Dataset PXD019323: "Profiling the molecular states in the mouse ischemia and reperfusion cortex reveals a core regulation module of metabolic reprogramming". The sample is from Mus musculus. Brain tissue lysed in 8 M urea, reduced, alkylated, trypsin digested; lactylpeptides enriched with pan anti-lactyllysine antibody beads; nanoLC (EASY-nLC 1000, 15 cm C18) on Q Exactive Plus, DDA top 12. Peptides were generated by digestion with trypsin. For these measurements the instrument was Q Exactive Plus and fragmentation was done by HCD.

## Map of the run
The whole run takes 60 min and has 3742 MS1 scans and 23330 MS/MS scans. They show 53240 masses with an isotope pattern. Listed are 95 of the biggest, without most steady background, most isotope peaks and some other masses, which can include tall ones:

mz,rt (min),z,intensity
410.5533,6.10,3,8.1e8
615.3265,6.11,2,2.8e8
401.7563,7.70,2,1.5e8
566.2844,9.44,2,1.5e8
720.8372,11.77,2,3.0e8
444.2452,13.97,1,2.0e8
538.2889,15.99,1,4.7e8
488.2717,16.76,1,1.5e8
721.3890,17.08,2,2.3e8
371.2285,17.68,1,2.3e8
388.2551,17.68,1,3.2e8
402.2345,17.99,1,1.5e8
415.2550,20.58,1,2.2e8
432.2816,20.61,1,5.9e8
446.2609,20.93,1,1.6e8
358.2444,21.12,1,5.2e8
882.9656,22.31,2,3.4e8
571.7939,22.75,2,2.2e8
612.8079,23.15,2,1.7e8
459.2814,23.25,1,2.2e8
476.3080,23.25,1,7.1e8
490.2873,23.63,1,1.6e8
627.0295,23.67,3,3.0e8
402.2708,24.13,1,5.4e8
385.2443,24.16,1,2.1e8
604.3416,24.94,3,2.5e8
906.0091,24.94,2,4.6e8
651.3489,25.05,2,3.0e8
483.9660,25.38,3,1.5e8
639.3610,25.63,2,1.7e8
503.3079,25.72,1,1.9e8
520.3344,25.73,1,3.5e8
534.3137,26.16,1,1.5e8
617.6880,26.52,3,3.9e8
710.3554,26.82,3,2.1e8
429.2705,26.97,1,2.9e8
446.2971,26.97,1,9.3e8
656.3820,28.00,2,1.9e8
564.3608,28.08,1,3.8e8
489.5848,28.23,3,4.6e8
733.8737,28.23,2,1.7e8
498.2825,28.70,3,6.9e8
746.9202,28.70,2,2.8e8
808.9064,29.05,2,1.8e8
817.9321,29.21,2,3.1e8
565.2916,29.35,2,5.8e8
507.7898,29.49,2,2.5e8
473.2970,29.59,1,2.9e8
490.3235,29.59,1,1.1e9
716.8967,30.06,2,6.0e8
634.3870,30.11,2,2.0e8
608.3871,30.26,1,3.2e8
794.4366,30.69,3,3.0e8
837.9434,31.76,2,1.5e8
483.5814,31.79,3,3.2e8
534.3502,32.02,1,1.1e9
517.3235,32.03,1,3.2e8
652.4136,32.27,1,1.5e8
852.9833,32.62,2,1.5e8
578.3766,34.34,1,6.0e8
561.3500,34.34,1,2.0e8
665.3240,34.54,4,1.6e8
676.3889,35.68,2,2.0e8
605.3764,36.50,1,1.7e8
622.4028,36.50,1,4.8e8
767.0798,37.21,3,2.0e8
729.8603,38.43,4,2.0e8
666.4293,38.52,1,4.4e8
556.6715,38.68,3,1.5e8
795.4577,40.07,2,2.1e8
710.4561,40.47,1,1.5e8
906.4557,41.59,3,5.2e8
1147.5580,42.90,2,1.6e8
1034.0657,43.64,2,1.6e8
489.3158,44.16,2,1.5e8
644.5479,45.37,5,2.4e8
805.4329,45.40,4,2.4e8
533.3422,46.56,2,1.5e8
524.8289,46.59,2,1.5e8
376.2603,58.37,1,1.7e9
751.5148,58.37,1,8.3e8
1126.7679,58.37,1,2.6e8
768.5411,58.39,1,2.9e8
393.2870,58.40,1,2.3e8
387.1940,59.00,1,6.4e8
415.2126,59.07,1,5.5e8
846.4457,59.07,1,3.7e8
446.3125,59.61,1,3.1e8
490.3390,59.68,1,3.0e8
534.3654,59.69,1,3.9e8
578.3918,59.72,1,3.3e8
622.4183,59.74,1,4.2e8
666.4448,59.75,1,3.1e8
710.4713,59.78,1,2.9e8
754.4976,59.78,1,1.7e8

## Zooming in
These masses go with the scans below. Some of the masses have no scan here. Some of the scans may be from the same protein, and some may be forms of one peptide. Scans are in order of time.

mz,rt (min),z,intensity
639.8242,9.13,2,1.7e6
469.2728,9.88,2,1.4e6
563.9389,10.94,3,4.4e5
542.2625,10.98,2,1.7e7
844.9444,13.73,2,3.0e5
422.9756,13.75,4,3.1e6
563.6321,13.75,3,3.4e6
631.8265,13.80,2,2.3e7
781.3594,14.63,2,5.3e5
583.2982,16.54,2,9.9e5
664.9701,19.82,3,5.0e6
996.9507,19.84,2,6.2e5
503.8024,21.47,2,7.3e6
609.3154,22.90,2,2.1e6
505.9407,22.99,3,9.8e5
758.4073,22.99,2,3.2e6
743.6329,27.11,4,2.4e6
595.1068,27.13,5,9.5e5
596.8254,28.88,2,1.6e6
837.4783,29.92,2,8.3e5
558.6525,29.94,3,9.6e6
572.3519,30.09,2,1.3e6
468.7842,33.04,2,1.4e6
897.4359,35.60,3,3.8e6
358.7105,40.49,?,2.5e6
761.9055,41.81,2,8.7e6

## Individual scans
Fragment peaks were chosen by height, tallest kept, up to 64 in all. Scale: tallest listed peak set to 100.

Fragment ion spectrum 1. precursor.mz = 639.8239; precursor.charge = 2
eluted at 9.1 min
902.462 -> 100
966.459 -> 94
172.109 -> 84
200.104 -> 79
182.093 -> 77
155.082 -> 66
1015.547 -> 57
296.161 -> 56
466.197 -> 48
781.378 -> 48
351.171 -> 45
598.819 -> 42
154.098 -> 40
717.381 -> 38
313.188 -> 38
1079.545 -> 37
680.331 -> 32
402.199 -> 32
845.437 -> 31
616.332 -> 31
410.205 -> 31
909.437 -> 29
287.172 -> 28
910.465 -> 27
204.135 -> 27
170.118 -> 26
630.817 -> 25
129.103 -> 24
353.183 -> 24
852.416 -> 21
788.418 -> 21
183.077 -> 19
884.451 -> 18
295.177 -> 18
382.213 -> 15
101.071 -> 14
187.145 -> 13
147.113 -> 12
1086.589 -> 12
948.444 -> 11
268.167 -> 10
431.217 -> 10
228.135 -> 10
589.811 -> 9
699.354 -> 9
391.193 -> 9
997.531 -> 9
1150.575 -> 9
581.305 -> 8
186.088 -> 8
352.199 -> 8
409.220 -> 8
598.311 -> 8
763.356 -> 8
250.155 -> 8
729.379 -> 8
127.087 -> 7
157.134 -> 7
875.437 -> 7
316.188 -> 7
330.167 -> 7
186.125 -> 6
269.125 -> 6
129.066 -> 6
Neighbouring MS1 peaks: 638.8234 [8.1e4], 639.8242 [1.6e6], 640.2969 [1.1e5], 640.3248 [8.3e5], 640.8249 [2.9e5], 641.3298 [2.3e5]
Ions assigned:
* 101.071 = a1
* 129.066 = internal GA
* 129.103 = y1-H2O
* 147.113 = y1
* 172.109 = a2
* 182.093 = b2-H2O
* 183.077 = b2-NH3
* 186.088 = internal GGA
* 186.125 = y2-H2O
* 200.104 = b2
* 204.135 = y2
* 228.135 = internal LGG
* 287.172 = y3-CH4SO
* 295.177 = b3-H2O
* 296.161 = b3-NH3
* 313.188 = b3
* 316.188 = internal TK[hydroxyisobutyryl]
* 330.167 = internal K[hydroxyisobutyryl]D
* 351.171 = y3
* 352.199 = b4-H2O
* 353.183 = b4-NH3
* 391.193 = y6²⁺
* 402.199 = y4-CH4SO
* 409.220 = b5-H2O
* 410.205 = b5-NH3
* 431.217 = internal TK[hydroxyisobutyryl]D
* 466.197 = y4
* 581.305 = b7-H2O
* 616.332 = y5-CH4SO
* 630.817 = precursor-H2O²⁺
* 680.331 = y5
* 717.381 = y6-CH4SO
* 781.378 = y6
* 788.418 = y7-CH4SO
* 845.437 = y8-CH4SO
* 852.416 = y7
* 902.462 = y9-CH4SO
* 909.437 = y8
* 910.465 = b9-H2O
* 948.444 = y9-H2O
* 966.459 = y9
* 1015.547 = y10-CH4SO
* 1079.545 = y10
* 1086.589 = y11-CH4SO
* 1150.575 = y11
Candidate: QALGGATK[hydroxyisobutyryl]DM[Oxidation]GK [90%]
Protein: Complexin-1 (Cplx1, P63040) (or a close relative)

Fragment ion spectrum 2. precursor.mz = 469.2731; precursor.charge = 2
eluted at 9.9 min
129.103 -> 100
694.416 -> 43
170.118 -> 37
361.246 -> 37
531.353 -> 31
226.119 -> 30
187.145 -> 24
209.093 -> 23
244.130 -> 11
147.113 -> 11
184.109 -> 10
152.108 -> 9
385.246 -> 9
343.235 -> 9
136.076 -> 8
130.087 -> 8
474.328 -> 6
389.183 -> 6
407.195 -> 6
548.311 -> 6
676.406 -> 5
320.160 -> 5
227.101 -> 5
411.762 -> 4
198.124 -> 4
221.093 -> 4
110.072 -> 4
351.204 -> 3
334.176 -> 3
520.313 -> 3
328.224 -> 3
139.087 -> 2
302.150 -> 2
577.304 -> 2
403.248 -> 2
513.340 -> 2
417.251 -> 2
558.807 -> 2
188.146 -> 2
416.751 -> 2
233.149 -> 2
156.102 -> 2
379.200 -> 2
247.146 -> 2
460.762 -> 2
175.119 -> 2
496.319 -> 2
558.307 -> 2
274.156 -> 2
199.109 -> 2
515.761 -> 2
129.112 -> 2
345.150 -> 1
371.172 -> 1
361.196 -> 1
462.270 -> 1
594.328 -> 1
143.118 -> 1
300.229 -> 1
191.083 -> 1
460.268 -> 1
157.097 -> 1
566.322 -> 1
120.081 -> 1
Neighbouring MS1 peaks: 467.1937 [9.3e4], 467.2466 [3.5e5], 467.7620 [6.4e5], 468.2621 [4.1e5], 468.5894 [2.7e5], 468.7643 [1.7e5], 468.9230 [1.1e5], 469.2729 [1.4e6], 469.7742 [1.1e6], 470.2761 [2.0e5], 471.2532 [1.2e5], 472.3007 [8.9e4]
Ions assigned:
* 129.103 = y1-H2O
* 130.087 = y1-NH3
* 136.076 = imm(Y)
* 147.113 = y1
* 221.093 = internal YG
* 226.119 = b2-H2O
* 227.101 = b2-NH3
* 244.130 = b2
* 300.229 = internal IK[hydroxyisobutyryl]-CO
* 328.224 = internal IK[hydroxyisobutyryl]
* 334.176 = internal YGI
* 343.235 = y2-H2O
* 361.246 = y2
* 379.200 = a3
* 385.246 = internal GIK[hydroxyisobutyryl]
* 389.183 = b3-H2O
* 403.248 = y6-NH3²⁺
* 407.195 = b3
* 411.762 = y6²⁺
* 460.268 = precursor-H2O²⁺
* 460.762 = precursor-NH3²⁺
* 462.270 = internal KYGI
* 474.328 = y3
* 513.340 = y4-H2O
* 531.353 = y4
* 548.311 = internal YGIK[hydroxyisobutyryl]
* 577.304 = b5
* 694.416 = y5
Candidate: DKYGIK[hydroxyisobutyryl]K [60%] or DKYGLK[hydroxyisobutyryl]K [30%]
These differ only by I and L, which have the same mass.
Protein: Complexin-1 (Cplx1, P63040) (or a close relative)

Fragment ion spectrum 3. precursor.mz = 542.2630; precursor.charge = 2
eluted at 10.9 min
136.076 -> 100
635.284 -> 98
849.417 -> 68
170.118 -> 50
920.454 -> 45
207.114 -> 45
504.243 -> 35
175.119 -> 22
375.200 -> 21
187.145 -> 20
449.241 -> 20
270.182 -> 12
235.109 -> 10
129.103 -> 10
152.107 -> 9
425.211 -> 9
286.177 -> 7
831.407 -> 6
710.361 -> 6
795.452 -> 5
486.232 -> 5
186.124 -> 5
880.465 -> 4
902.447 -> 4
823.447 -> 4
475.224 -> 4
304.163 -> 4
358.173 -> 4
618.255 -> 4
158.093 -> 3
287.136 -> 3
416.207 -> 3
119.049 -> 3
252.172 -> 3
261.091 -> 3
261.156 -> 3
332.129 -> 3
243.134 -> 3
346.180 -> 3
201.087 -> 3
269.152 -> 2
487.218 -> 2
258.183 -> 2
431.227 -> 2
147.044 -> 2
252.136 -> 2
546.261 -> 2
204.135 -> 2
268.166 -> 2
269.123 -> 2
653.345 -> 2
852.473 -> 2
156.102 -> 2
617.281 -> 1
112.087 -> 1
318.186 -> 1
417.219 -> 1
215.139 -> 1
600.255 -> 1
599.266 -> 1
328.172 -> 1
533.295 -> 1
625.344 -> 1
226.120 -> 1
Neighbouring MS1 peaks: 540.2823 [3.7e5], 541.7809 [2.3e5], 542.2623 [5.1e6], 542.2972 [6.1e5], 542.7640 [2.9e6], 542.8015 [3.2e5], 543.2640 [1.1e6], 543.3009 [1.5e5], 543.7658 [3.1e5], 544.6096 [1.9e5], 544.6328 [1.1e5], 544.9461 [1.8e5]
Ions assigned:
* 112.087 = imm(R-NH3)
* 136.076 = imm(Y)
* 158.093 = y1-NH3
* 175.119 = y1
* 201.087 = internal EA
* 207.114 = a2
* 235.109 = b2
* 258.183 = internal AK[hydroxyisobutyryl]-CO
* 261.091 = internal ME
* 286.177 = internal AK[hydroxyisobutyryl]
* 287.136 = y2-NH3
* 304.163 = y2
* 318.186 = internal K[hydroxyisobutyryl]M-CO
* 332.129 = internal MEA
* 346.180 = internal K[hydroxyisobutyryl]M
* 358.173 = y3-NH3
* 375.200 = y3
* 416.207 = y6-H2O²⁺
* 417.219 = internal AK[hydroxyisobutyryl]M
* 425.211 = y6²⁺
* 431.227 = b3-H2O
* 449.241 = b3
* 475.224 = internal K[hydroxyisobutyryl]ME
* 486.232 = y4-H2O
* 487.218 = y4-NH3
* 504.243 = y4
* 546.261 = internal AK[hydroxyisobutyryl]ME
* 618.255 = y5-NH3
* 635.284 = y5
* 831.407 = y6-H2O
* 849.417 = y6
* 902.447 = y7-H2O
* 920.454 = y7
Candidate: YAK[hydroxyisobutyryl]MEAER [90%]
Protein: Complexin-1 (Cplx1, P63040)

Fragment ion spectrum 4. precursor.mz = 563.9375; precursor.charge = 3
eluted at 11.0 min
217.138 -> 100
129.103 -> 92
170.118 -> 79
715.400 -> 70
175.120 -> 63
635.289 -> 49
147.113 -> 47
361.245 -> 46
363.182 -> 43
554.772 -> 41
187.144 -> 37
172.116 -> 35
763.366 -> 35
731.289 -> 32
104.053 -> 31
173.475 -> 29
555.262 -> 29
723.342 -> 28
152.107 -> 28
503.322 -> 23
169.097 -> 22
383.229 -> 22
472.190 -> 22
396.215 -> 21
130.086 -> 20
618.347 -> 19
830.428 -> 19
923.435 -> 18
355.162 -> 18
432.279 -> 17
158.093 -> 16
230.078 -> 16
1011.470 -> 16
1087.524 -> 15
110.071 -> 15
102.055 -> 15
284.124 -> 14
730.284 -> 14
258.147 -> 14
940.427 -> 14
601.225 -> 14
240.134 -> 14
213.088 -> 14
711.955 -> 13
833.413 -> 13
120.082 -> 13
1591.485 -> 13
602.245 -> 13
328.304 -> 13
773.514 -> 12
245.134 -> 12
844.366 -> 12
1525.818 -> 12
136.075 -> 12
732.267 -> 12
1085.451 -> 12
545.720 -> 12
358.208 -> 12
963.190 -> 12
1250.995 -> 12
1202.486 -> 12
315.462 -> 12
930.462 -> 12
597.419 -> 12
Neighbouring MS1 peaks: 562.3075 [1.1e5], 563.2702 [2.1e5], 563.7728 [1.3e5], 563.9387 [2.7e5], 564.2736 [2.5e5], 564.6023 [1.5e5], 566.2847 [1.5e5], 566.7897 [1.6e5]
Ions assigned:
* 102.055 = imm(E)
* 104.053 = imm(M)
* 129.103 = y1-H2O
* 130.086 = y1-NH3
* 147.113 = y1
* 217.138 = a2
* 230.078 = internal GGD
* 245.134 = b2
* 284.124 = internal PDA
* 355.162 = internal PDAA
* 358.208 = y6²⁺
* 361.245 = y2
* 432.279 = y3
* 503.322 = y4
* 618.347 = y5
* 715.400 = y6
* 723.342 = y13²⁺
* 830.428 = y7
Candidate: MLGGDEEKDPDAAK[hydroxyisobutyryl]K [90%]
Protein: Complexin-1 (Cplx1, P63040)

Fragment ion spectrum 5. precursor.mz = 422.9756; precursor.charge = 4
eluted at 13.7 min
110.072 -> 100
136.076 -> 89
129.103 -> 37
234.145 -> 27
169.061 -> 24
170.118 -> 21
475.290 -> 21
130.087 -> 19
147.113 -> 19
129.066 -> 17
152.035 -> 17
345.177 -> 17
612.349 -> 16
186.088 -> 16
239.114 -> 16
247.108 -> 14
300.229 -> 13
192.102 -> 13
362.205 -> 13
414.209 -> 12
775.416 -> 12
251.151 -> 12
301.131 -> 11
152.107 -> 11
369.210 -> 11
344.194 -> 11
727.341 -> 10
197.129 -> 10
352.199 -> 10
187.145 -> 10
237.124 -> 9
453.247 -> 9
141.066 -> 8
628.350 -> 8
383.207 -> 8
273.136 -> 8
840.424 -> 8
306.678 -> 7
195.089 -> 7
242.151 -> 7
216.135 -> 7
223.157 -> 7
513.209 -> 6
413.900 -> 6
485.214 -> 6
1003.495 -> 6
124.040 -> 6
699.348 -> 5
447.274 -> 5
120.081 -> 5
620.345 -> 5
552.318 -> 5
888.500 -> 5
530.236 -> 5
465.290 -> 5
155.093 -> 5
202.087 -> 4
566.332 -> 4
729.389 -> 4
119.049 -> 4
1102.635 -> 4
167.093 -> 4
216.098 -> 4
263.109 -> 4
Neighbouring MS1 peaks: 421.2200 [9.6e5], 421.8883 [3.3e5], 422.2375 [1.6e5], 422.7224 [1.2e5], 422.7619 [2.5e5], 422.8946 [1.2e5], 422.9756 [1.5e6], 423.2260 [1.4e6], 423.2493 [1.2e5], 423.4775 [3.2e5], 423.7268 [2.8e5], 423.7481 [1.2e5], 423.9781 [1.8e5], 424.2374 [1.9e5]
Ions assigned:
* 110.072 = imm(H)
* 129.103 = y1-H2O
* 130.087 = y1-NH3
* 136.076 = imm(Y)
* 147.113 = y1
* 169.061 = b2-NH3
* 186.088 = b2
* 216.098 = internal QS
* 216.135 = y2-H2O
* 223.157 = internal HL-CO
* 234.145 = y2
* 239.114 = internal TH
* 242.151 = internal LQ
* 251.151 = internal HL
* 273.136 = internal YH-CO
* 301.131 = internal YH
* 306.678 = y5²⁺
* 344.194 = y3-H2O
* 345.177 = y3-NH3
* 352.199 = internal HK[hydroxyisobutyryl]
* 362.205 = y3
* 413.900 = y9³⁺
* 453.247 = internal THK[hydroxyisobutyryl]
* 475.290 = y4
* 530.236 = internal QYTH
* 566.332 = internal THK[hydroxyisobutyryl]I
* 612.349 = y5
* 620.345 = y9²⁺
* 628.350 = internal HK[hydroxyisobutyryl]IY
* 775.416 = y6
* 888.500 = y7
* 1102.635 = y8
Candidate: GQYTHK[hydroxyisobutyryl]IYHLQSK [90%]
Protein: Phosphatidylinositol transfer protein alpha isoform (Pitpna, P53810)

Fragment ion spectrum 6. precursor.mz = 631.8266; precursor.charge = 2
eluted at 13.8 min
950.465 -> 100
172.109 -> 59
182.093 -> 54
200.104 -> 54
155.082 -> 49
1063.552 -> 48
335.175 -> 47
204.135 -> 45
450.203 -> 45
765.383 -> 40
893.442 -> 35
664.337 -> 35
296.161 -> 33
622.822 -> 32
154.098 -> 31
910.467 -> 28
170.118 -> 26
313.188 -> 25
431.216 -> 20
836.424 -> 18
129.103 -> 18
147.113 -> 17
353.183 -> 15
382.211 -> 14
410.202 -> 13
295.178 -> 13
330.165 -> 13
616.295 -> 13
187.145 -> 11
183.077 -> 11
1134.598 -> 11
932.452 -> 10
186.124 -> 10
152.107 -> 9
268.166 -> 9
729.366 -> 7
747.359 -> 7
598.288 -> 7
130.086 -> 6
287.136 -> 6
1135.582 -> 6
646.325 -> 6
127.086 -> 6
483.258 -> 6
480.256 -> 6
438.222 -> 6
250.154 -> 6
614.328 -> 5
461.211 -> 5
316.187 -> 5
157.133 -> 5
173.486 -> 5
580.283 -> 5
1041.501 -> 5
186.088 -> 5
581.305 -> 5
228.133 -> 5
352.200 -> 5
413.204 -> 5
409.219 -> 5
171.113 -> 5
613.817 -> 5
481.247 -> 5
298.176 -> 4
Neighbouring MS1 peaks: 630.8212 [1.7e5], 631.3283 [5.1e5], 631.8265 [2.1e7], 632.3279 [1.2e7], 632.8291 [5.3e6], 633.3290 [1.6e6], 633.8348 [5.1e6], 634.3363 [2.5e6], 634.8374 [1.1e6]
Compared with scan 1, this peptide measures about 15.99 Da lighter. The peaks in common include scan 1's b2, b3, y1 and y2. Shifted by that mass: scan 1's y3 to 335.175, y4 to 450.203, y5 to 664.337, y6 to 765.383, y7 to 836.424.
Ions assigned:
* 129.103 = y1-H2O
* 130.086 = y1-NH3
* 147.113 = y1
* 171.113 = internal LG
* 172.109 = a2
* 182.093 = b2-H2O
* 183.077 = b2-NH3
* 186.088 = internal GGA
* 186.124 = y2-H2O
* 200.104 = b2
* 204.135 = y2
* 228.133 = internal LGG
* 287.136 = internal GGAT
* 295.178 = b3-H2O
* 296.161 = b3-NH3
* 298.176 = internal TK[hydroxyisobutyryl]-H2O
* 313.188 = b3
* 316.187 = internal TK[hydroxyisobutyryl]
* 330.165 = internal K[hydroxyisobutyryl]D
* 335.175 = y3
* 352.200 = b4-H2O
* 353.183 = b4-NH3
* 409.219 = b5-H2O
* 410.202 = b5-NH3
* 413.204 = internal TK[hydroxyisobutyryl]D-H2O
* 431.216 = internal TK[hydroxyisobutyryl]D
* 438.222 = y8-H2O²⁺
* 450.203 = y4
* 461.211 = internal K[hydroxyisobutyryl]DM
* 480.256 = b6-H2O
* 481.247 = b6-NH3
* 581.305 = b7-H2O
* 622.822 = precursor-H2O²⁺
* 646.325 = y5-H2O
* 664.337 = y5
* 765.383 = y6
* 836.424 = y7
* 893.442 = y8
* 910.467 = b9-H2O
* 932.452 = y9-H2O
* 950.465 = y9
* 1041.501 = b10-H2O
* 1063.552 = y10
Candidate: QALGGATK[hydroxyisobutyryl]DMGK [90%]
Protein: Complexin-1 (Cplx1, P63040) (or a close relative)

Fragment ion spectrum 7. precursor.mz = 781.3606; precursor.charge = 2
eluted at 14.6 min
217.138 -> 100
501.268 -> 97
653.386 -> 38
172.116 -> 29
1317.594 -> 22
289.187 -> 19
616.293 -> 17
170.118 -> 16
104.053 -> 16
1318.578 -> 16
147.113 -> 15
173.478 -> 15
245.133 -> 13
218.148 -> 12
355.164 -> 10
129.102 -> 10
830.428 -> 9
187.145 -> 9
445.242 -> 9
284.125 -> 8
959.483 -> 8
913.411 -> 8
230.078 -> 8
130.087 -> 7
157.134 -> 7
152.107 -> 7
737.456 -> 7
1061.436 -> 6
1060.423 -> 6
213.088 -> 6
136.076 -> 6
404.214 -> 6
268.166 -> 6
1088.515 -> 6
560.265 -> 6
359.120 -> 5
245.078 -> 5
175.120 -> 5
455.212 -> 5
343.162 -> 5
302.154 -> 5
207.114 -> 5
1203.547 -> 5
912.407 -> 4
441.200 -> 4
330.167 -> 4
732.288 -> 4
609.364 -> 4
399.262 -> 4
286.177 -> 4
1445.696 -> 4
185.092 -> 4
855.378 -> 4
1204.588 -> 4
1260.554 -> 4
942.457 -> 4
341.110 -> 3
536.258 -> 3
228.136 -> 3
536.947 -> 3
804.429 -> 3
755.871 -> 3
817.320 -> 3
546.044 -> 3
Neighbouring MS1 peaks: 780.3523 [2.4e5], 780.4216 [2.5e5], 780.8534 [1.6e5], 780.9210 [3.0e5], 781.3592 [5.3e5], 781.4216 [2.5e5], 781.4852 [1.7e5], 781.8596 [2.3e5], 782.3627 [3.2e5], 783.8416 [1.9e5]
Ions assigned:
* 104.053 = imm(M)
* 129.102 = y1-H2O
* 130.087 = y1-NH3
* 147.113 = y1
* 185.092 = internal DP-CO
* 213.088 = internal DP
* 217.138 = a2
* 218.148 = y2
* 228.136 = internal LGG
* 230.078 = internal GGD
* 245.078 = internal DE
* 245.133 = b2
* 284.125 = internal PDA
* 289.187 = y3
* 302.154 = b3
* 330.167 = internal K[hydroxyisobutyryl]D
* 343.162 = internal LGGD
* 355.164 = internal PDAA
* 359.120 = internal GGDE
* 404.214 = y4
* 501.268 = y5
* 616.293 = y6
* 732.288 = b7
* 830.428 = y7
* 942.457 = y8-NH3
* 959.483 = y8
* 1061.436 = b9
* 1088.515 = y9
* 1203.547 = y10
* 1260.554 = y11
* 1317.594 = y12
Candidate: MLGGDEEK[hydroxyisobutyryl]DPDAAK [90%]
Protein: Complexin-1 (Cplx1, P63040)

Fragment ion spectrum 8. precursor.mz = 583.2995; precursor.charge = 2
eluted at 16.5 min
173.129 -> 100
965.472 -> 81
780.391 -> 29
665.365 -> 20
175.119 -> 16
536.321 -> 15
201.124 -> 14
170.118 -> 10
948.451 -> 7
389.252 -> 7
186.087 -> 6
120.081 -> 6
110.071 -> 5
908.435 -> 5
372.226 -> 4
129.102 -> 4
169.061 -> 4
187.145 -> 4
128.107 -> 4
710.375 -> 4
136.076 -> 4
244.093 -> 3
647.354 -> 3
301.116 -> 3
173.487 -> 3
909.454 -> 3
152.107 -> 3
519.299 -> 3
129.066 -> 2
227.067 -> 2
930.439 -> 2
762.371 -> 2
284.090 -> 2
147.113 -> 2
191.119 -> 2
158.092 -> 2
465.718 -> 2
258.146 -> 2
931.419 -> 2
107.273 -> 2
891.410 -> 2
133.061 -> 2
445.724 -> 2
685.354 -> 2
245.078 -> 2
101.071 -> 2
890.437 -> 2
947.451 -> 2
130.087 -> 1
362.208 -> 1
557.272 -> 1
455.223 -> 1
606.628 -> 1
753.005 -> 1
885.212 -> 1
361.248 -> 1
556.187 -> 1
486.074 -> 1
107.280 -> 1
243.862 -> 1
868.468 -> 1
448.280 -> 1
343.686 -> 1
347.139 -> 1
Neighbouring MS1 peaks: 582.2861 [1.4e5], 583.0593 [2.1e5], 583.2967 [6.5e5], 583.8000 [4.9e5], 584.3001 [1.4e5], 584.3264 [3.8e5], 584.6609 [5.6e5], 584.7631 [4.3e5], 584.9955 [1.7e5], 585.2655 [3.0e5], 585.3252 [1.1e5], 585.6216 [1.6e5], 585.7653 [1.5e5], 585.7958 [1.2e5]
Ions assigned:
* 101.071 = imm(Q)
* 120.081 = imm(F)
* 158.092 = y1-NH3
* 173.129 = a2
* 175.119 = y1
* 186.087 = internal GQ
* 201.124 = b2
* 227.067 = internal DE-H2O
* 244.093 = internal QD
* 245.078 = internal DE
* 258.146 = b3
* 301.116 = internal GQD
* 362.208 = internal FK[hydroxyisobutyryl]
* 372.226 = y2-NH3
* 389.252 = y2
* 445.724 = y6-H2O²⁺
* 519.299 = y3-NH3
* 536.321 = y3
* 647.354 = y4-H2O
* 665.365 = y4
* 780.391 = y5
* 890.437 = y6-H2O
* 948.451 = y7-NH3
* 965.472 = y7
Candidate: SIGQDEFK[hydroxyisobutyryl]R [90%]
Protein: Calcium uptake protein 3, mitochondrial (Micu3, Q9CTY5)

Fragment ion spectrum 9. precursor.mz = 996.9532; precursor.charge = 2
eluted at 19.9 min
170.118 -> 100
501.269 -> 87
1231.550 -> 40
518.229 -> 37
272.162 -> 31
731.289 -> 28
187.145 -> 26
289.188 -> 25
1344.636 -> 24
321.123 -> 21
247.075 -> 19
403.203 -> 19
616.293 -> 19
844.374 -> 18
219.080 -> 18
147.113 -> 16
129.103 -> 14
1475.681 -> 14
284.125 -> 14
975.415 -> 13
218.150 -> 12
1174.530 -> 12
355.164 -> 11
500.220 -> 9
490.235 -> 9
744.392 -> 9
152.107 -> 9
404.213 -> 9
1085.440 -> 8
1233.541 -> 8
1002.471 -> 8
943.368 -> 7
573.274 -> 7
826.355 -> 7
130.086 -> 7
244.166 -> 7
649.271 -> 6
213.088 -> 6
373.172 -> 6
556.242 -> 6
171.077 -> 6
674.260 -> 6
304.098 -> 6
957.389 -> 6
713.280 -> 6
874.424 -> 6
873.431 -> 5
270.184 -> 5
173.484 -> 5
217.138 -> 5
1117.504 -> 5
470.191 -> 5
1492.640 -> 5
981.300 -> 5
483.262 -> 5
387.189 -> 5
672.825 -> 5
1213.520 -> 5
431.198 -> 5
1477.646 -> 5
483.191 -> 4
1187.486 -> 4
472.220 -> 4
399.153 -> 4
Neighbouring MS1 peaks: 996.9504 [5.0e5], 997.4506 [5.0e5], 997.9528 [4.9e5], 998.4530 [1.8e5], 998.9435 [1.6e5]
Against scan 7, this peptide measures about 431.19 Da heavier. The peaks in common include that scan's y1, y2, y3, y4, y5 and y6. Shifted by that mass: that scan's b9 to 1492.640 (b13 here).
Ions assigned:
* 129.103 = y1-H2O
* 130.086 = y1-NH3
* 147.113 = y1
* 213.088 = internal DP
* 218.150 = y2
* 219.080 = a2
* 247.075 = b2
* 272.162 = y3-NH3
* 284.125 = internal PDA
* 289.188 = y3
* 304.098 = b3
* 355.164 = internal PDAA
* 373.172 = internal EKD
* 387.189 = y4-NH3
* 399.153 = internal DPDA
* 403.203 = internal MGK[hydroxyisobutyryl]
* 404.213 = y4
* 483.262 = y5-H2O
* 490.235 = a4
* 500.220 = b4-H2O
* 501.269 = y5
* 518.229 = b4
* 616.293 = y6
* 649.271 = b5
* 672.825 = y13²⁺
* 744.392 = y7
* 873.431 = y8
* 1002.471 = y9
* 1117.504 = y10
* 1174.530 = y11
* 1213.520 = y12-H2O
* 1231.550 = y12
* 1344.636 = y13
* 1475.681 = y14
* 1492.640 = b13
Candidate: DMGK[hydroxyisobutyryl]MLGGDEEKDPDAAK [90%]
Protein: Complexin-1 (Cplx1, P63040)

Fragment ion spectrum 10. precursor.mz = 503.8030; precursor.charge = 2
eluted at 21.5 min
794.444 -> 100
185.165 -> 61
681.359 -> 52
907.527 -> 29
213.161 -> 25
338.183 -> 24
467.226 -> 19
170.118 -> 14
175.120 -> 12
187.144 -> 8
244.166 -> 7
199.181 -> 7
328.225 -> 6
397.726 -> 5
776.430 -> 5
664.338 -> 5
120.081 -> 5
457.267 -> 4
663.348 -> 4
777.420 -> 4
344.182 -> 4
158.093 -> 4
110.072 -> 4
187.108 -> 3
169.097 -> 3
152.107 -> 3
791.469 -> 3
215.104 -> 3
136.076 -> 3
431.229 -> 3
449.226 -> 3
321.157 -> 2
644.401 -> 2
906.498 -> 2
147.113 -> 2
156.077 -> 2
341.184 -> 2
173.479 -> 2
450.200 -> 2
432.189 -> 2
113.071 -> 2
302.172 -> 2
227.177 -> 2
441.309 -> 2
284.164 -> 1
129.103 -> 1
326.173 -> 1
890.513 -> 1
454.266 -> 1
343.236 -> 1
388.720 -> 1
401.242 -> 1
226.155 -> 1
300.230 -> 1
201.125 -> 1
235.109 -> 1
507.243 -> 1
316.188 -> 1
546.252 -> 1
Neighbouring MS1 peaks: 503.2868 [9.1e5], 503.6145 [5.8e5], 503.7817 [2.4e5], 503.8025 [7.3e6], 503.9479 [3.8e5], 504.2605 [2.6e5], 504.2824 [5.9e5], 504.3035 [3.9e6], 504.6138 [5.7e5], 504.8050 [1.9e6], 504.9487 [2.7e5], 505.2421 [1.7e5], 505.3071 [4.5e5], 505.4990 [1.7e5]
Ions assigned:
* 136.076 = imm(Y)
* 158.093 = y1-NH3
* 175.120 = y1
* 185.165 = a2
* 199.181 = internal LL-CO
* 213.161 = b2
* 227.177 = internal LL
* 300.230 = internal LK[hydroxyisobutyryl]-CO
* 316.188 = internal K[hydroxyisobutyryl]E-CO
* 321.157 = y2-NH3
* 326.173 = internal K[hydroxyisobutyryl]E-H2O
* 328.225 = internal LK[hydroxyisobutyryl]
* 338.183 = y2
* 341.184 = y4²⁺
* 344.182 = internal K[hydroxyisobutyryl]E
* 388.720 = y5-H2O²⁺
* 397.726 = y5²⁺
* 441.309 = internal LLK[hydroxyisobutyryl]
* 450.200 = y3-NH3
* 454.266 = y6²⁺
* 457.267 = internal LK[hydroxyisobutyryl]E
* 467.226 = y3
* 507.243 = internal K[hydroxyisobutyryl]EY
* 663.348 = y4-H2O
* 664.338 = y4-NH3
* 681.359 = y4
* 776.430 = y5-H2O
* 777.420 = y5-NH3
* 794.444 = y5
* 907.527 = y6
Candidate: VLLK[hydroxyisobutyryl]EYR [90%]
Protein: Phosphatidylinositol transfer protein alpha isoform (Pitpna, P53810)

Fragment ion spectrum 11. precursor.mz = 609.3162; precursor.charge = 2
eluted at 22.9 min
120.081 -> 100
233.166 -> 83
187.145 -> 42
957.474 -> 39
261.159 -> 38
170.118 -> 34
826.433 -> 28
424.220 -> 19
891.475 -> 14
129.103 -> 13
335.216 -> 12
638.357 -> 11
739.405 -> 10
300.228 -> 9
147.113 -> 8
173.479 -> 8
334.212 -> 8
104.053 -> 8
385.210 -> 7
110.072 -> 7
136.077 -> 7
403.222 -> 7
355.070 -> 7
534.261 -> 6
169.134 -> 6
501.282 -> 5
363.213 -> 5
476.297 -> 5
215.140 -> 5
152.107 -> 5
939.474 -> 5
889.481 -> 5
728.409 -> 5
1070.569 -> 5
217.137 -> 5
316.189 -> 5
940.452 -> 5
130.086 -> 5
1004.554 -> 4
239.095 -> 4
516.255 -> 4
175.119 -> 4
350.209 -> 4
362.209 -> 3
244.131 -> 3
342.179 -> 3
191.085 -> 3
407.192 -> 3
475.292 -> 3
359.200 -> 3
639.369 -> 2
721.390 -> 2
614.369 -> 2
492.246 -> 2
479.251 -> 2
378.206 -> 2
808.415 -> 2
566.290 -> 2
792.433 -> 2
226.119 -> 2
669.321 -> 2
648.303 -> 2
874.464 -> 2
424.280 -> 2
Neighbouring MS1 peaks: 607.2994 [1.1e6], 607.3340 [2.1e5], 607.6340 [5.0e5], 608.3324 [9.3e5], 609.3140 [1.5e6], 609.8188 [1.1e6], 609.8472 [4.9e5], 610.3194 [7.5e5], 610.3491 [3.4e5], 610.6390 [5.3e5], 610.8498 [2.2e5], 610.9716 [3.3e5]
Ions assigned:
* 104.053 = imm(M)
* 120.081 = imm(F)
* 129.103 = y1-H2O
* 130.086 = y1-NH3
* 136.077 = imm(Y)
* 147.113 = y1
* 233.166 = a2
* 244.131 = y2-NH3
* 261.159 = b2
* 316.189 = internal TK[hydroxyisobutyryl]
* 350.209 = internal K[hydroxyisobutyryl]Y-CO
* 378.206 = internal K[hydroxyisobutyryl]Y
* 385.210 = internal STK[hydroxyisobutyryl]-H2O
* 403.222 = internal STK[hydroxyisobutyryl]
* 407.192 = y3-NH3
* 424.220 = y3
* 479.251 = internal TK[hydroxyisobutyryl]Y
* 492.246 = internal K[hydroxyisobutyryl]YN
* 534.261 = internal MSTK[hydroxyisobutyryl]
* 638.357 = y4
* 721.390 = y5-H2O
* 739.405 = y5
* 808.415 = y6-H2O
* 826.433 = y6
* 939.474 = b7-H2O
* 940.452 = b7-NH3
* 957.474 = b7
* 1070.569 = y8
Candidate: FLMSTK[hydroxyisobutyryl]YNK [90%]
Protein: Cholesterol 24-hydroxylase (Cyp46a1, Q9WVK8)

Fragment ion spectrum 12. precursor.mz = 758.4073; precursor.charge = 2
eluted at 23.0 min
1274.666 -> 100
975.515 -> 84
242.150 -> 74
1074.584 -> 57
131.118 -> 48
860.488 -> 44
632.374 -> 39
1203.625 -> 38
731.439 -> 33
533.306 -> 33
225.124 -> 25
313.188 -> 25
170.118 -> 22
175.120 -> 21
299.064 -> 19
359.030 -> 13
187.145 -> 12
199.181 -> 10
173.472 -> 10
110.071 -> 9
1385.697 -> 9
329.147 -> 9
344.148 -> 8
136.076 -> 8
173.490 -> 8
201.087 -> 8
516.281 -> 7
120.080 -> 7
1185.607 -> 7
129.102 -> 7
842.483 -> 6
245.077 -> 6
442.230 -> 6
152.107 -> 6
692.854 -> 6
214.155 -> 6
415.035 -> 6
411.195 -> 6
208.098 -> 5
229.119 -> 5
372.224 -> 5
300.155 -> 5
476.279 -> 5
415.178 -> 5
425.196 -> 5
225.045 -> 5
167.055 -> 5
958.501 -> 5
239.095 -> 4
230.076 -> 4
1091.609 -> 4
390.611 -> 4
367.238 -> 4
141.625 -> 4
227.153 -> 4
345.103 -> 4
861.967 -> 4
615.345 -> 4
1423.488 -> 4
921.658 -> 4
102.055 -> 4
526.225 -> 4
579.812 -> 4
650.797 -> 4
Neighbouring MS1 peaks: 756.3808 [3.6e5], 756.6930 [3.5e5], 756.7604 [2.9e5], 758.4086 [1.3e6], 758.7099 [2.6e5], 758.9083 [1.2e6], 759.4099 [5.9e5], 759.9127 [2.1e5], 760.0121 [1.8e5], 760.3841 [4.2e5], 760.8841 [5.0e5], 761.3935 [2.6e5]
Ions assigned:
* 102.055 = imm(E)
* 175.120 = y1
* 201.087 = internal AE
* 214.155 = a2
* 225.124 = b2-NH3
* 229.119 = internal EV
* 242.150 = b2
* 245.077 = internal DE
* 300.155 = internal AEV
* 313.188 = b3
* 329.147 = internal QAE
* 344.148 = internal EVD
* 372.224 = y2-NH3
* 442.230 = b4
* 476.279 = y3
* 516.281 = y4-NH3
* 533.306 = y4
* 615.345 = y5-NH3
* 632.374 = y5
* 692.854 = y12-H2O²⁺
* 731.439 = y6
* 842.483 = y7-H2O
* 860.488 = y7
* 975.515 = y8
* 1074.584 = y9
* 1185.607 = y10-H2O
* 1203.625 = y10
* 1274.666 = y11
* 1385.697 = y12-NH3
Candidate: LQAEVDEVVGSK[hydroxyisobutyryl]R [90%]
Protein: Cholesterol 24-hydroxylase (Cyp46a1, Q9WVK8)

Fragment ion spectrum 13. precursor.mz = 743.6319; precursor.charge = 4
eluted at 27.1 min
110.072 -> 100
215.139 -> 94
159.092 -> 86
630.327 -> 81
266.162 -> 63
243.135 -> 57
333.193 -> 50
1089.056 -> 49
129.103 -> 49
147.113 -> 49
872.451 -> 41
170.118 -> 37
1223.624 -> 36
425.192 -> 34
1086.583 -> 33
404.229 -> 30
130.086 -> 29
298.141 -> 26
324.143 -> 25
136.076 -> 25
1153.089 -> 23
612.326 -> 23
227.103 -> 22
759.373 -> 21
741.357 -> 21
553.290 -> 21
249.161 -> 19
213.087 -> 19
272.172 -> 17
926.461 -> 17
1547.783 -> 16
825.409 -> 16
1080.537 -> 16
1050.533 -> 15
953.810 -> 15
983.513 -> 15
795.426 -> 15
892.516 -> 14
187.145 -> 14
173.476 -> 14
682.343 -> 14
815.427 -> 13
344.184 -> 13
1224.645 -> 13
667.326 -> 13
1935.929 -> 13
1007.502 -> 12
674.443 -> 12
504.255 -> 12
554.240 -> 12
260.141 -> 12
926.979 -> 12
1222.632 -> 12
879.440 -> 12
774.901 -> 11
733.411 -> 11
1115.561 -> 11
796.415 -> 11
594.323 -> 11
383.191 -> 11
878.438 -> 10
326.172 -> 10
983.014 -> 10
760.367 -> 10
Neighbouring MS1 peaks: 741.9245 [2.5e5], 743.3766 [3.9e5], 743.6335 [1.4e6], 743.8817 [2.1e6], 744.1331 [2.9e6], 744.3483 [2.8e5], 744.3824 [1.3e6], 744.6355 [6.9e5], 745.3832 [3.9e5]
Ions assigned:
* 110.072 = imm(H)
* 129.103 = y1-H2O
* 130.086 = y1-NH3
* 147.113 = y1
* 159.092 = imm(W)
* 213.087 = internal PD
* 215.139 = a2
* 227.103 = internal EP
* 243.135 = b2
* 266.162 = internal HK
* 298.141 = internal PEA
* 326.172 = b3-H2O
* 333.193 = y2
* 344.184 = b3
* 383.191 = internal PDLG
* 404.229 = y3
* 425.192 = internal TWH
* 504.255 = b8²⁺
* 553.290 = internal TWHK
* 554.240 = internal ETWH
* 594.323 = internal HK[hydroxyisobutyryl]LE
* 612.326 = y9²⁺
* 630.327 = y5
* 667.326 = b5
* 741.357 = y6-H2O
* 759.373 = y6
* 774.901 = y12-NH3²⁺
* 795.426 = b6
* 825.409 = b14²⁺
* 872.451 = y7
* 926.461 = y15²⁺
* 983.014 = y16²⁺
* 983.513 = y16²⁺ M+1
* 1007.502 = b8
* 1050.533 = b17²⁺
* 1080.537 = y18-NH3²⁺
* 1086.583 = y8
* 1089.056 = y18²⁺
* 1153.089 = y19²⁺
* 1223.624 = y9
* 1547.783 = y12-H2O
Candidate: IETWHKPDLGTQENVHK[hydroxyisobutyryl]LEPEAWK [90%]
Protein: Phosphatidylinositol transfer protein alpha isoform (Pitpna, P53810)

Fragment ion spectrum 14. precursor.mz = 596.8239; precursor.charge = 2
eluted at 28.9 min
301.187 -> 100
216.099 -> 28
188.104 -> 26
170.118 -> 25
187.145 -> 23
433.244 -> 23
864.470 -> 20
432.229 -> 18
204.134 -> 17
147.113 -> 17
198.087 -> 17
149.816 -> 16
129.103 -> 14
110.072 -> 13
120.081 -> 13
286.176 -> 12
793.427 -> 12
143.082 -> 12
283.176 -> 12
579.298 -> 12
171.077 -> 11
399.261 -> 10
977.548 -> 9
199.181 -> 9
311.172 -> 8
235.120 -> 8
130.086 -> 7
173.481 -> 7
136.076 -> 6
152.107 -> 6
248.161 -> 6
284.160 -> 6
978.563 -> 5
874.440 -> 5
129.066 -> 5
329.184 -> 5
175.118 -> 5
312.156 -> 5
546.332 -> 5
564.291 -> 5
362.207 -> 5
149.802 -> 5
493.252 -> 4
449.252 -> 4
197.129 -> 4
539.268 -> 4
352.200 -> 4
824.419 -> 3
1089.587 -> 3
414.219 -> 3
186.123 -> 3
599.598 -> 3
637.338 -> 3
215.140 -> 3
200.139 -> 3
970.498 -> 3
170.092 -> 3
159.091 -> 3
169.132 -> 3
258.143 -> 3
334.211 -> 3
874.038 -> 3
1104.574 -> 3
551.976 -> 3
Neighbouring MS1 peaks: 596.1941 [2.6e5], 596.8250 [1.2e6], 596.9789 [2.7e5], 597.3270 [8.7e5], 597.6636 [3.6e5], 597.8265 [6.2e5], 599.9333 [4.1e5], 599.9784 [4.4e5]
Ions assigned:
* 120.081 = imm(F)
* 129.103 = y1-H2O
* 130.086 = y1-NH3
* 147.113 = y1
* 186.123 = y2-H2O
* 187.145 = internal TL-CO
* 188.104 = a2
* 197.129 = internal TL-H2O
* 198.087 = b2-H2O
* 204.134 = y2
* 215.140 = internal TL
* 216.099 = b2
* 283.176 = y3-H2O
* 284.160 = y3-NH3
* 286.176 = internal AK[hydroxyisobutyryl]
* 301.187 = y3
* 311.172 = b3-H2O
* 312.156 = b3-NH3
* 329.184 = b3
* 334.211 = internal K[hydroxyisobutyryl]F-CO
* 362.207 = internal K[hydroxyisobutyryl]F
* 399.261 = internal LAK[hydroxyisobutyryl]
* 414.219 = y4-H2O
* 432.229 = y4
* 433.244 = internal AK[hydroxyisobutyryl]F
* 493.252 = internal K[hydroxyisobutyryl]FM
* 546.332 = internal LAK[hydroxyisobutyryl]F
* 564.291 = internal AK[hydroxyisobutyryl]FM
* 579.298 = y5
* 793.427 = y6
* 864.470 = y7
* 874.440 = b7-H2O
* 977.548 = y8
Candidate: NTLAK[hydroxyisobutyryl]FMPGK [90%]
Protein: Cholesterol 24-hydroxylase (Cyp46a1, Q9WVK8)

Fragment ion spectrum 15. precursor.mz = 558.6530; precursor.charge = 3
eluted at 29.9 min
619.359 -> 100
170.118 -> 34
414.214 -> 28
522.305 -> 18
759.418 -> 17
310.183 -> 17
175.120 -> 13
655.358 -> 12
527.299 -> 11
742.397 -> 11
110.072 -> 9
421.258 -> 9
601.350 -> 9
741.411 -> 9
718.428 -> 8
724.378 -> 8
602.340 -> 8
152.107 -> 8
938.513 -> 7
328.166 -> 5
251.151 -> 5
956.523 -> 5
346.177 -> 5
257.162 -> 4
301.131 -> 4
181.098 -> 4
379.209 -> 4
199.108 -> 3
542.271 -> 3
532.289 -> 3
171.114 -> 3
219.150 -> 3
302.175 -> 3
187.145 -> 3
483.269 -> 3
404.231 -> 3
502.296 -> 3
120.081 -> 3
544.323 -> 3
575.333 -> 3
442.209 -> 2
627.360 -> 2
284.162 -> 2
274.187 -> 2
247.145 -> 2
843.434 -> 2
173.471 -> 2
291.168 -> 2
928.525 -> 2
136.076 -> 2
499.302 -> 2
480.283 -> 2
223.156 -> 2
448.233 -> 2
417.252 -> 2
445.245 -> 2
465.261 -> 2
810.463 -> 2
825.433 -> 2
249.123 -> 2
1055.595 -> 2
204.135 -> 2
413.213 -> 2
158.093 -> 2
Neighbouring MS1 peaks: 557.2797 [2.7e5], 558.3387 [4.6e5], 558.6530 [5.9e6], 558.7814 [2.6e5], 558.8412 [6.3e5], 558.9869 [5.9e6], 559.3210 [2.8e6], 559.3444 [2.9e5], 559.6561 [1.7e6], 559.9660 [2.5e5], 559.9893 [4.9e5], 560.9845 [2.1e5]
Ions assigned:
* 110.072 = imm(H)
* 120.081 = imm(F)
* 136.076 = imm(Y)
* 158.093 = y1-NH3
* 171.114 = internal PT-CO
* 175.120 = y1
* 181.098 = internal PT-H2O
* 199.108 = internal PT
* 219.150 = internal FV-CO
* 223.156 = internal HL-CO
* 247.145 = internal FV
* 249.123 = internal TF
* 251.151 = internal HL
* 257.162 = y2-NH3
* 274.187 = y2
* 284.162 = internal SK[hydroxyisobutyryl]-H2O
* 301.131 = internal YH
* 302.175 = internal SK[hydroxyisobutyryl]
* 310.183 = y5²⁺
* 328.166 = internal PTF-H2O
* 346.177 = internal PTF
* 379.209 = internal HLQ
* 404.231 = y3-NH3
* 414.214 = b3
* 421.258 = y3
* 445.245 = internal VPTF
* 499.302 = a4
* 522.305 = y4
* 527.299 = b4
* 542.271 = internal YHLQ
* 601.350 = y5-H2O
* 619.359 = y5
* 627.360 = a5
* 655.358 = b5
* 718.428 = y6
* 724.378 = b6-H2O
* 741.411 = b12-H2O²⁺
* 742.397 = b6
* 928.525 = a7
* 938.513 = b7-H2O
* 956.523 = b7
* 1055.595 = b8
Candidate: IYHLQSK[hydroxyisobutyryl]VPTFVR [90%]
Protein: Phosphatidylinositol transfer protein alpha isoform (Pitpna, P53810)

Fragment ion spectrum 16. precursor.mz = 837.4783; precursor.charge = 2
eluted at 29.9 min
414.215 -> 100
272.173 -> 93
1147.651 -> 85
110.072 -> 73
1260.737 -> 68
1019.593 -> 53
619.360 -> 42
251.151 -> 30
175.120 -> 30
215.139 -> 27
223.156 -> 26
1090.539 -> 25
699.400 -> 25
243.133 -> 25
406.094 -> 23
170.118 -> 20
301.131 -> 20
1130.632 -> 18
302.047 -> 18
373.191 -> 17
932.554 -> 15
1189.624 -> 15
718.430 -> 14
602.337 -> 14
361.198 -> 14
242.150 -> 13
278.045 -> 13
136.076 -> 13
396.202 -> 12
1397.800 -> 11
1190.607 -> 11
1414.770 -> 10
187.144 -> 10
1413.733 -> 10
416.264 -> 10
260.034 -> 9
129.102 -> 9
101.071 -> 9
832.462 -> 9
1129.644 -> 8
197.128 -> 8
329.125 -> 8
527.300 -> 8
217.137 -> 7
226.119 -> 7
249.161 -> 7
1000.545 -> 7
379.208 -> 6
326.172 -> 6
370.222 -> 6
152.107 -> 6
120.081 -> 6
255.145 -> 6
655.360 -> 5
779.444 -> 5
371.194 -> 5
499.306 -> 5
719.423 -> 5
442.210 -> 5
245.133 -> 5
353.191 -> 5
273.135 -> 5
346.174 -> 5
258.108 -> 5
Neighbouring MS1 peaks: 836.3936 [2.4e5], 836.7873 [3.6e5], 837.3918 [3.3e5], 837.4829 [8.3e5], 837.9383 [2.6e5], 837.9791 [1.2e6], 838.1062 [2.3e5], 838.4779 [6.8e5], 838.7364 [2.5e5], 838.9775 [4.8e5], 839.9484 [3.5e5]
The same neutral mass as scan 15, at another charge and at about the same time. Shared peaks include that scan's b3, b4, b5, y1, y5 and y6.
Ions assigned:
* 101.071 = imm(Q)
* 110.072 = imm(H)
* 120.081 = imm(F)
* 136.076 = imm(Y)
* 175.120 = y1
* 197.128 = internal VP
* 223.156 = internal HL-CO
* 242.150 = internal LQ
* 249.161 = a2
* 251.151 = internal HL
* 273.135 = internal YH-CO
* 301.131 = internal YH
* 379.208 = internal HLQ
* 396.202 = b3-H2O
* 414.215 = b3
* 499.306 = a4
* 527.300 = b4
* 602.337 = y5-NH3
* 619.360 = y5
* 655.360 = b5
* 699.400 = y11²⁺
* 718.430 = y6
* 932.554 = y7
* 1019.593 = y8
* 1129.644 = y9-H2O
* 1130.632 = y9-NH3
* 1147.651 = y9
* 1260.737 = y10
* 1397.800 = y11
Candidate: IYHLQSK[hydroxyisobutyryl]VPTFVR [90%]
Protein: Phosphatidylinositol transfer protein alpha isoform (Pitpna, P53810)

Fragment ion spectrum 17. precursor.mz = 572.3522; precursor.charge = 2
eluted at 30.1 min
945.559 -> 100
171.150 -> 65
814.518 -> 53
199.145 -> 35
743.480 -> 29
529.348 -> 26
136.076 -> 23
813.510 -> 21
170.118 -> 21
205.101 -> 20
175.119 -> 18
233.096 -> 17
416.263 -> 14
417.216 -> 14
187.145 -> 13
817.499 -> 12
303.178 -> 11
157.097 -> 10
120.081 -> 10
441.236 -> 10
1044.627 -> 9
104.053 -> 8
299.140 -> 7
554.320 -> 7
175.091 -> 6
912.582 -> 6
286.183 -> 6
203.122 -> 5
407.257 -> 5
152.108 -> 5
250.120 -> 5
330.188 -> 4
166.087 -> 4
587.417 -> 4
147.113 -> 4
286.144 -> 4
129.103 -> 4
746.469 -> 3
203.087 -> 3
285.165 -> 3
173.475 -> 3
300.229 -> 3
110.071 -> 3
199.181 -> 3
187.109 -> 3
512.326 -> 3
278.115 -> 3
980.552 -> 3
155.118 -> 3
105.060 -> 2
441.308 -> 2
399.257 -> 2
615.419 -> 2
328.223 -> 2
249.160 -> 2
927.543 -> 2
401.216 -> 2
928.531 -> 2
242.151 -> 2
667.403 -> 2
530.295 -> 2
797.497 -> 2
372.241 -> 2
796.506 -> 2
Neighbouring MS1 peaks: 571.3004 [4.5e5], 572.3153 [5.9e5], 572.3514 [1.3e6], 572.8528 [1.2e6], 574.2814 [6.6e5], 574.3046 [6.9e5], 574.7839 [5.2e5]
Ions assigned:
* 104.053 = imm(M)
* 171.150 = a2
* 175.091 = internal MA-CO
* 175.119 = y1
* 199.145 = b2
* 203.087 = internal MA
* 242.151 = internal LQ
* 300.229 = internal K[hydroxyisobutyryl]L-CO
* 303.178 = y2
* 328.223 = internal K[hydroxyisobutyryl]L
* 330.188 = b3
* 372.241 = y5²⁺
* 416.263 = y3
* 417.216 = internal MAK[hydroxyisobutyryl]
* 441.308 = internal K[hydroxyisobutyryl]LL
* 512.326 = y4-NH3
* 529.348 = y4
* 743.480 = y5
* 797.497 = y6-NH3
* 814.518 = y6
* 928.531 = y7-NH3
* 945.559 = y7
* 1044.627 = y8
Candidate: VVMAK[hydroxyisobutyryl]LLQR [90%]
Protein: Cholesterol 24-hydroxylase (Cyp46a1, Q9WVK8)

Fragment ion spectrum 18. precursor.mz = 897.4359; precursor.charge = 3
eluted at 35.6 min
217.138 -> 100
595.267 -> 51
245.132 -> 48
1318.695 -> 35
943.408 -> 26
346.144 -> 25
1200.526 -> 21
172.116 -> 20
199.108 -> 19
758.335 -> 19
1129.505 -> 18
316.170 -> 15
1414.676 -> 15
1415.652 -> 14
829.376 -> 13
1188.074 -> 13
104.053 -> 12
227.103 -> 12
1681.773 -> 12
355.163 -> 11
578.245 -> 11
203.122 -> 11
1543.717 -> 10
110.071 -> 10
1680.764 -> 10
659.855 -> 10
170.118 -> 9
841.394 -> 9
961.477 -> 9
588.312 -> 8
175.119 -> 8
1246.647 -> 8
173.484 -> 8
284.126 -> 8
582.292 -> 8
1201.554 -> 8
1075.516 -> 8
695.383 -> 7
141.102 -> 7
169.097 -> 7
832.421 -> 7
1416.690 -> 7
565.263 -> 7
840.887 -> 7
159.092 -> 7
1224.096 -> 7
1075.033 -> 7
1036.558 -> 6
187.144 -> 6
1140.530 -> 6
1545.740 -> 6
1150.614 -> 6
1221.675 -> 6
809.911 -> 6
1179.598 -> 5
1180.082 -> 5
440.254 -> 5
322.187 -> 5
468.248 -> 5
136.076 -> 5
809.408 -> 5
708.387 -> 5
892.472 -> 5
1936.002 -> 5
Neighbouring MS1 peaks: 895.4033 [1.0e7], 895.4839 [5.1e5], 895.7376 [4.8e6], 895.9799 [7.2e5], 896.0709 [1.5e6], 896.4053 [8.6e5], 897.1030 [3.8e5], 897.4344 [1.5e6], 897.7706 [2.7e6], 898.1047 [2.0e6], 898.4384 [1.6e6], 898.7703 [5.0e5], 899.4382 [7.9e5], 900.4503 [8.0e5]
Ions assigned:
* 104.053 = imm(M)
* 110.071 = imm(H)
* 136.076 = imm(Y)
* 141.102 = internal AP-CO
* 159.092 = imm(W)
* 169.097 = internal AP
* 175.119 = y1
* 199.108 = internal PE-CO
* 217.138 = a2
* 227.103 = internal PE
* 245.132 = b2
* 284.126 = internal PEG
* 316.170 = b3
* 355.163 = internal APEG
* 468.248 = internal PEGAL
* 578.245 = y4-NH3
* 582.292 = internal PEGALN
* 595.267 = y4
* 758.335 = y5
* 829.376 = y6
* 840.887 = y12²⁺
* 841.394 = y12²⁺ M+1
* 943.408 = y7
* 1075.033 = y17²⁺
* 1129.505 = y8
* 1188.074 = y19²⁺
* 1200.526 = y9
* 1414.676 = y10
* 1543.717 = y11
* 1680.764 = y12
* 1681.773 = y12 M+1
Candidate: MLAPEGALNIHEK[hydroxyisobutyryl]AWNAYPYC[Carbamidomethyl]R [90%]
Protein: Phosphatidylinositol transfer protein alpha isoform (Pitpna, P53810)

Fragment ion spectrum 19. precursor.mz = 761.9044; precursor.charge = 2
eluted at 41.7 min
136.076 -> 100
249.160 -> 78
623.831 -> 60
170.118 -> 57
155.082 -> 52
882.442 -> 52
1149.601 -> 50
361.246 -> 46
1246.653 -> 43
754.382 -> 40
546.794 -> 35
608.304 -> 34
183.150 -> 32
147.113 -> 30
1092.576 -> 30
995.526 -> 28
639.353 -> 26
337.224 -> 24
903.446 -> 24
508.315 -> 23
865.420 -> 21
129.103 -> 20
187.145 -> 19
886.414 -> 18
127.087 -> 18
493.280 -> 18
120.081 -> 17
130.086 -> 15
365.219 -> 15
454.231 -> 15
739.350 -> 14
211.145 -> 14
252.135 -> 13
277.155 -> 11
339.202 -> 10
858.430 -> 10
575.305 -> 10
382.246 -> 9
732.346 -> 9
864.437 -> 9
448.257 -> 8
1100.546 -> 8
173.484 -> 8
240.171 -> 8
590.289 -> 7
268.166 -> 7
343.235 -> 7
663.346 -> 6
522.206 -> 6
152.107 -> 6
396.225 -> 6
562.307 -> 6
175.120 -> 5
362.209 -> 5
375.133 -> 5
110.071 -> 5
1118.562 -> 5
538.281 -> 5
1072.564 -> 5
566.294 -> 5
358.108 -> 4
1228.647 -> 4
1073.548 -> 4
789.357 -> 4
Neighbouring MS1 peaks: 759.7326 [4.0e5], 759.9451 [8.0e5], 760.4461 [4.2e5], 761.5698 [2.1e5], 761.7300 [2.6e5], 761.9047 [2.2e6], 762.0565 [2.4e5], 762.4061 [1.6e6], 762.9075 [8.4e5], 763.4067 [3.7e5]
Ions assigned:
* 120.081 = imm(F)
* 127.087 = internal PG-CO
* 129.103 = y1-H2O
* 130.086 = y1-NH3
* 136.076 = imm(Y)
* 147.113 = y1
* 155.082 = internal PG
* 183.150 = internal LP-CO
* 211.145 = internal LP
* 249.160 = a2
* 252.135 = internal PGP
* 268.166 = internal LPG
* 277.155 = b2
* 339.202 = internal PLQ
* 343.235 = y2-H2O
* 361.246 = y2
* 362.209 = internal FK[hydroxyisobutyryl]
* 365.219 = internal LPGP
* 375.133 = internal QDM
* 396.225 = internal GPLQ
* 454.231 = internal PLQD
* 493.280 = internal PGPLQ
* 508.315 = y3
* 522.206 = internal QDMF
* 538.281 = y8-NH3²⁺
* 546.794 = y8²⁺
* 566.294 = y9-H2O²⁺
* 575.305 = y9²⁺
* 608.304 = internal PGPLQD
* 623.831 = y10²⁺
* 639.353 = y4
* 732.346 = internal PLQDMF
* 754.382 = y5
* 864.437 = y6-H2O
* 865.420 = y6-NH3
* 882.442 = y6
* 995.526 = y7
* 1092.576 = y8
* 1149.601 = y9
* 1228.647 = y10-H2O
* 1246.653 = y10
Candidate: YLPGPLQDMFK[hydroxyisobutyryl]K [90%]
Protein: Complexin-1 (Cplx1, P63040) (or a close relative)

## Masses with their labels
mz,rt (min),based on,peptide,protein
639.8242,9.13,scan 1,QALGGATK[hydroxyisobutyryl]DM[Oxidation]GK,Cplx1 (or a close relative)
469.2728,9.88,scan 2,DKYGIK[hydroxyisobutyryl]K (I or L uncertain),Cplx1 (or a close relative)
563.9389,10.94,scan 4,MLGGDEEKDPDAAK[hydroxyisobutyryl]K,Cplx1
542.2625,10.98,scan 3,YAK[hydroxyisobutyryl]MEAER,Cplx1
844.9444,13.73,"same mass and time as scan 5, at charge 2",GQYTHK[hydroxyisobutyryl]IYHLQSK,Pitpna
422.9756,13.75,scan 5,GQYTHK[hydroxyisobutyryl]IYHLQSK,Pitpna
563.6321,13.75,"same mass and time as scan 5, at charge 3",GQYTHK[hydroxyisobutyryl]IYHLQSK,Pitpna
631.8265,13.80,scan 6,QALGGATK[hydroxyisobutyryl]DMGK,Cplx1 (or a close relative)
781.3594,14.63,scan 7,MLGGDEEK[hydroxyisobutyryl]DPDAAK,Cplx1
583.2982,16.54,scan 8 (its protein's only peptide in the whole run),SIGQDEFK[hydroxyisobutyryl]R,Micu3 (rests on one peptide)
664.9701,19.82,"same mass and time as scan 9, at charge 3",DMGK[hydroxyisobutyryl]MLGGDEEKDPDAAK,Cplx1
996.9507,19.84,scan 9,DMGK[hydroxyisobutyryl]MLGGDEEKDPDAAK,Cplx1
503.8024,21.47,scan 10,VLLK[hydroxyisobutyryl]EYR,Pitpna
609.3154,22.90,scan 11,FLMSTK[hydroxyisobutyryl]YNK,Cyp46a1
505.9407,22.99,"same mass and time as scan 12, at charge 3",LQAEVDEVVGSK[hydroxyisobutyryl]R,Cyp46a1
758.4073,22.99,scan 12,LQAEVDEVVGSK[hydroxyisobutyryl]R,Cyp46a1
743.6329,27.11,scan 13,IETWHKPDLGTQENVHK[hydroxyisobutyryl]LEPEAWK,Pitpna
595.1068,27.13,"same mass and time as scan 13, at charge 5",IETWHKPDLGTQENVHK[hydroxyisobutyryl]LEPEAWK,Pitpna
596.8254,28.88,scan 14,NTLAK[hydroxyisobutyryl]FMPGK,Cyp46a1
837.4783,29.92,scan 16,IYHLQSK[hydroxyisobutyryl]VPTFVR,Pitpna
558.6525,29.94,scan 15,IYHLQSK[hydroxyisobutyryl]VPTFVR,Pitpna
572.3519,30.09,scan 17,VVMAK[hydroxyisobutyryl]LLQR,Cyp46a1
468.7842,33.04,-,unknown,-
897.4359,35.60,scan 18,MLAPEGALNIHEK[hydroxyisobutyryl]AWNAYPYC[Carbamidomethyl]R,Pitpna
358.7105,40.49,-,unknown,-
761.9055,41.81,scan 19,YLPGPLQDMFK[hydroxyisobutyryl]K,Cplx1 (or a close relative)

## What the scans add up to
- Scans 1, 2, 3, 4, 6, 7, 9 and 19: 7 peptides of Complexin-1 (Cplx1, P63040). These scans cover residues 7-33, 52-59, 68-74 and 123-134 of its 134 residues. 3 of the peptides could also come from a close relative.
- Scans 5, 10, 13, 15, 16 and 18: 5 peptides of Phosphatidylinositol transfer protein alpha isoform (Pitpna, P53810). These scans cover residues 2-8, 56-96 and 112-135 of its 271 residues.
- Scans 11, 12, 14 and 17: 4 peptides of Cholesterol 24-hydroxylase (Cyp46a1, Q9WVK8). These scans cover residues 96-104, 227-236, 328-340 and 449-457 of its 500 residues.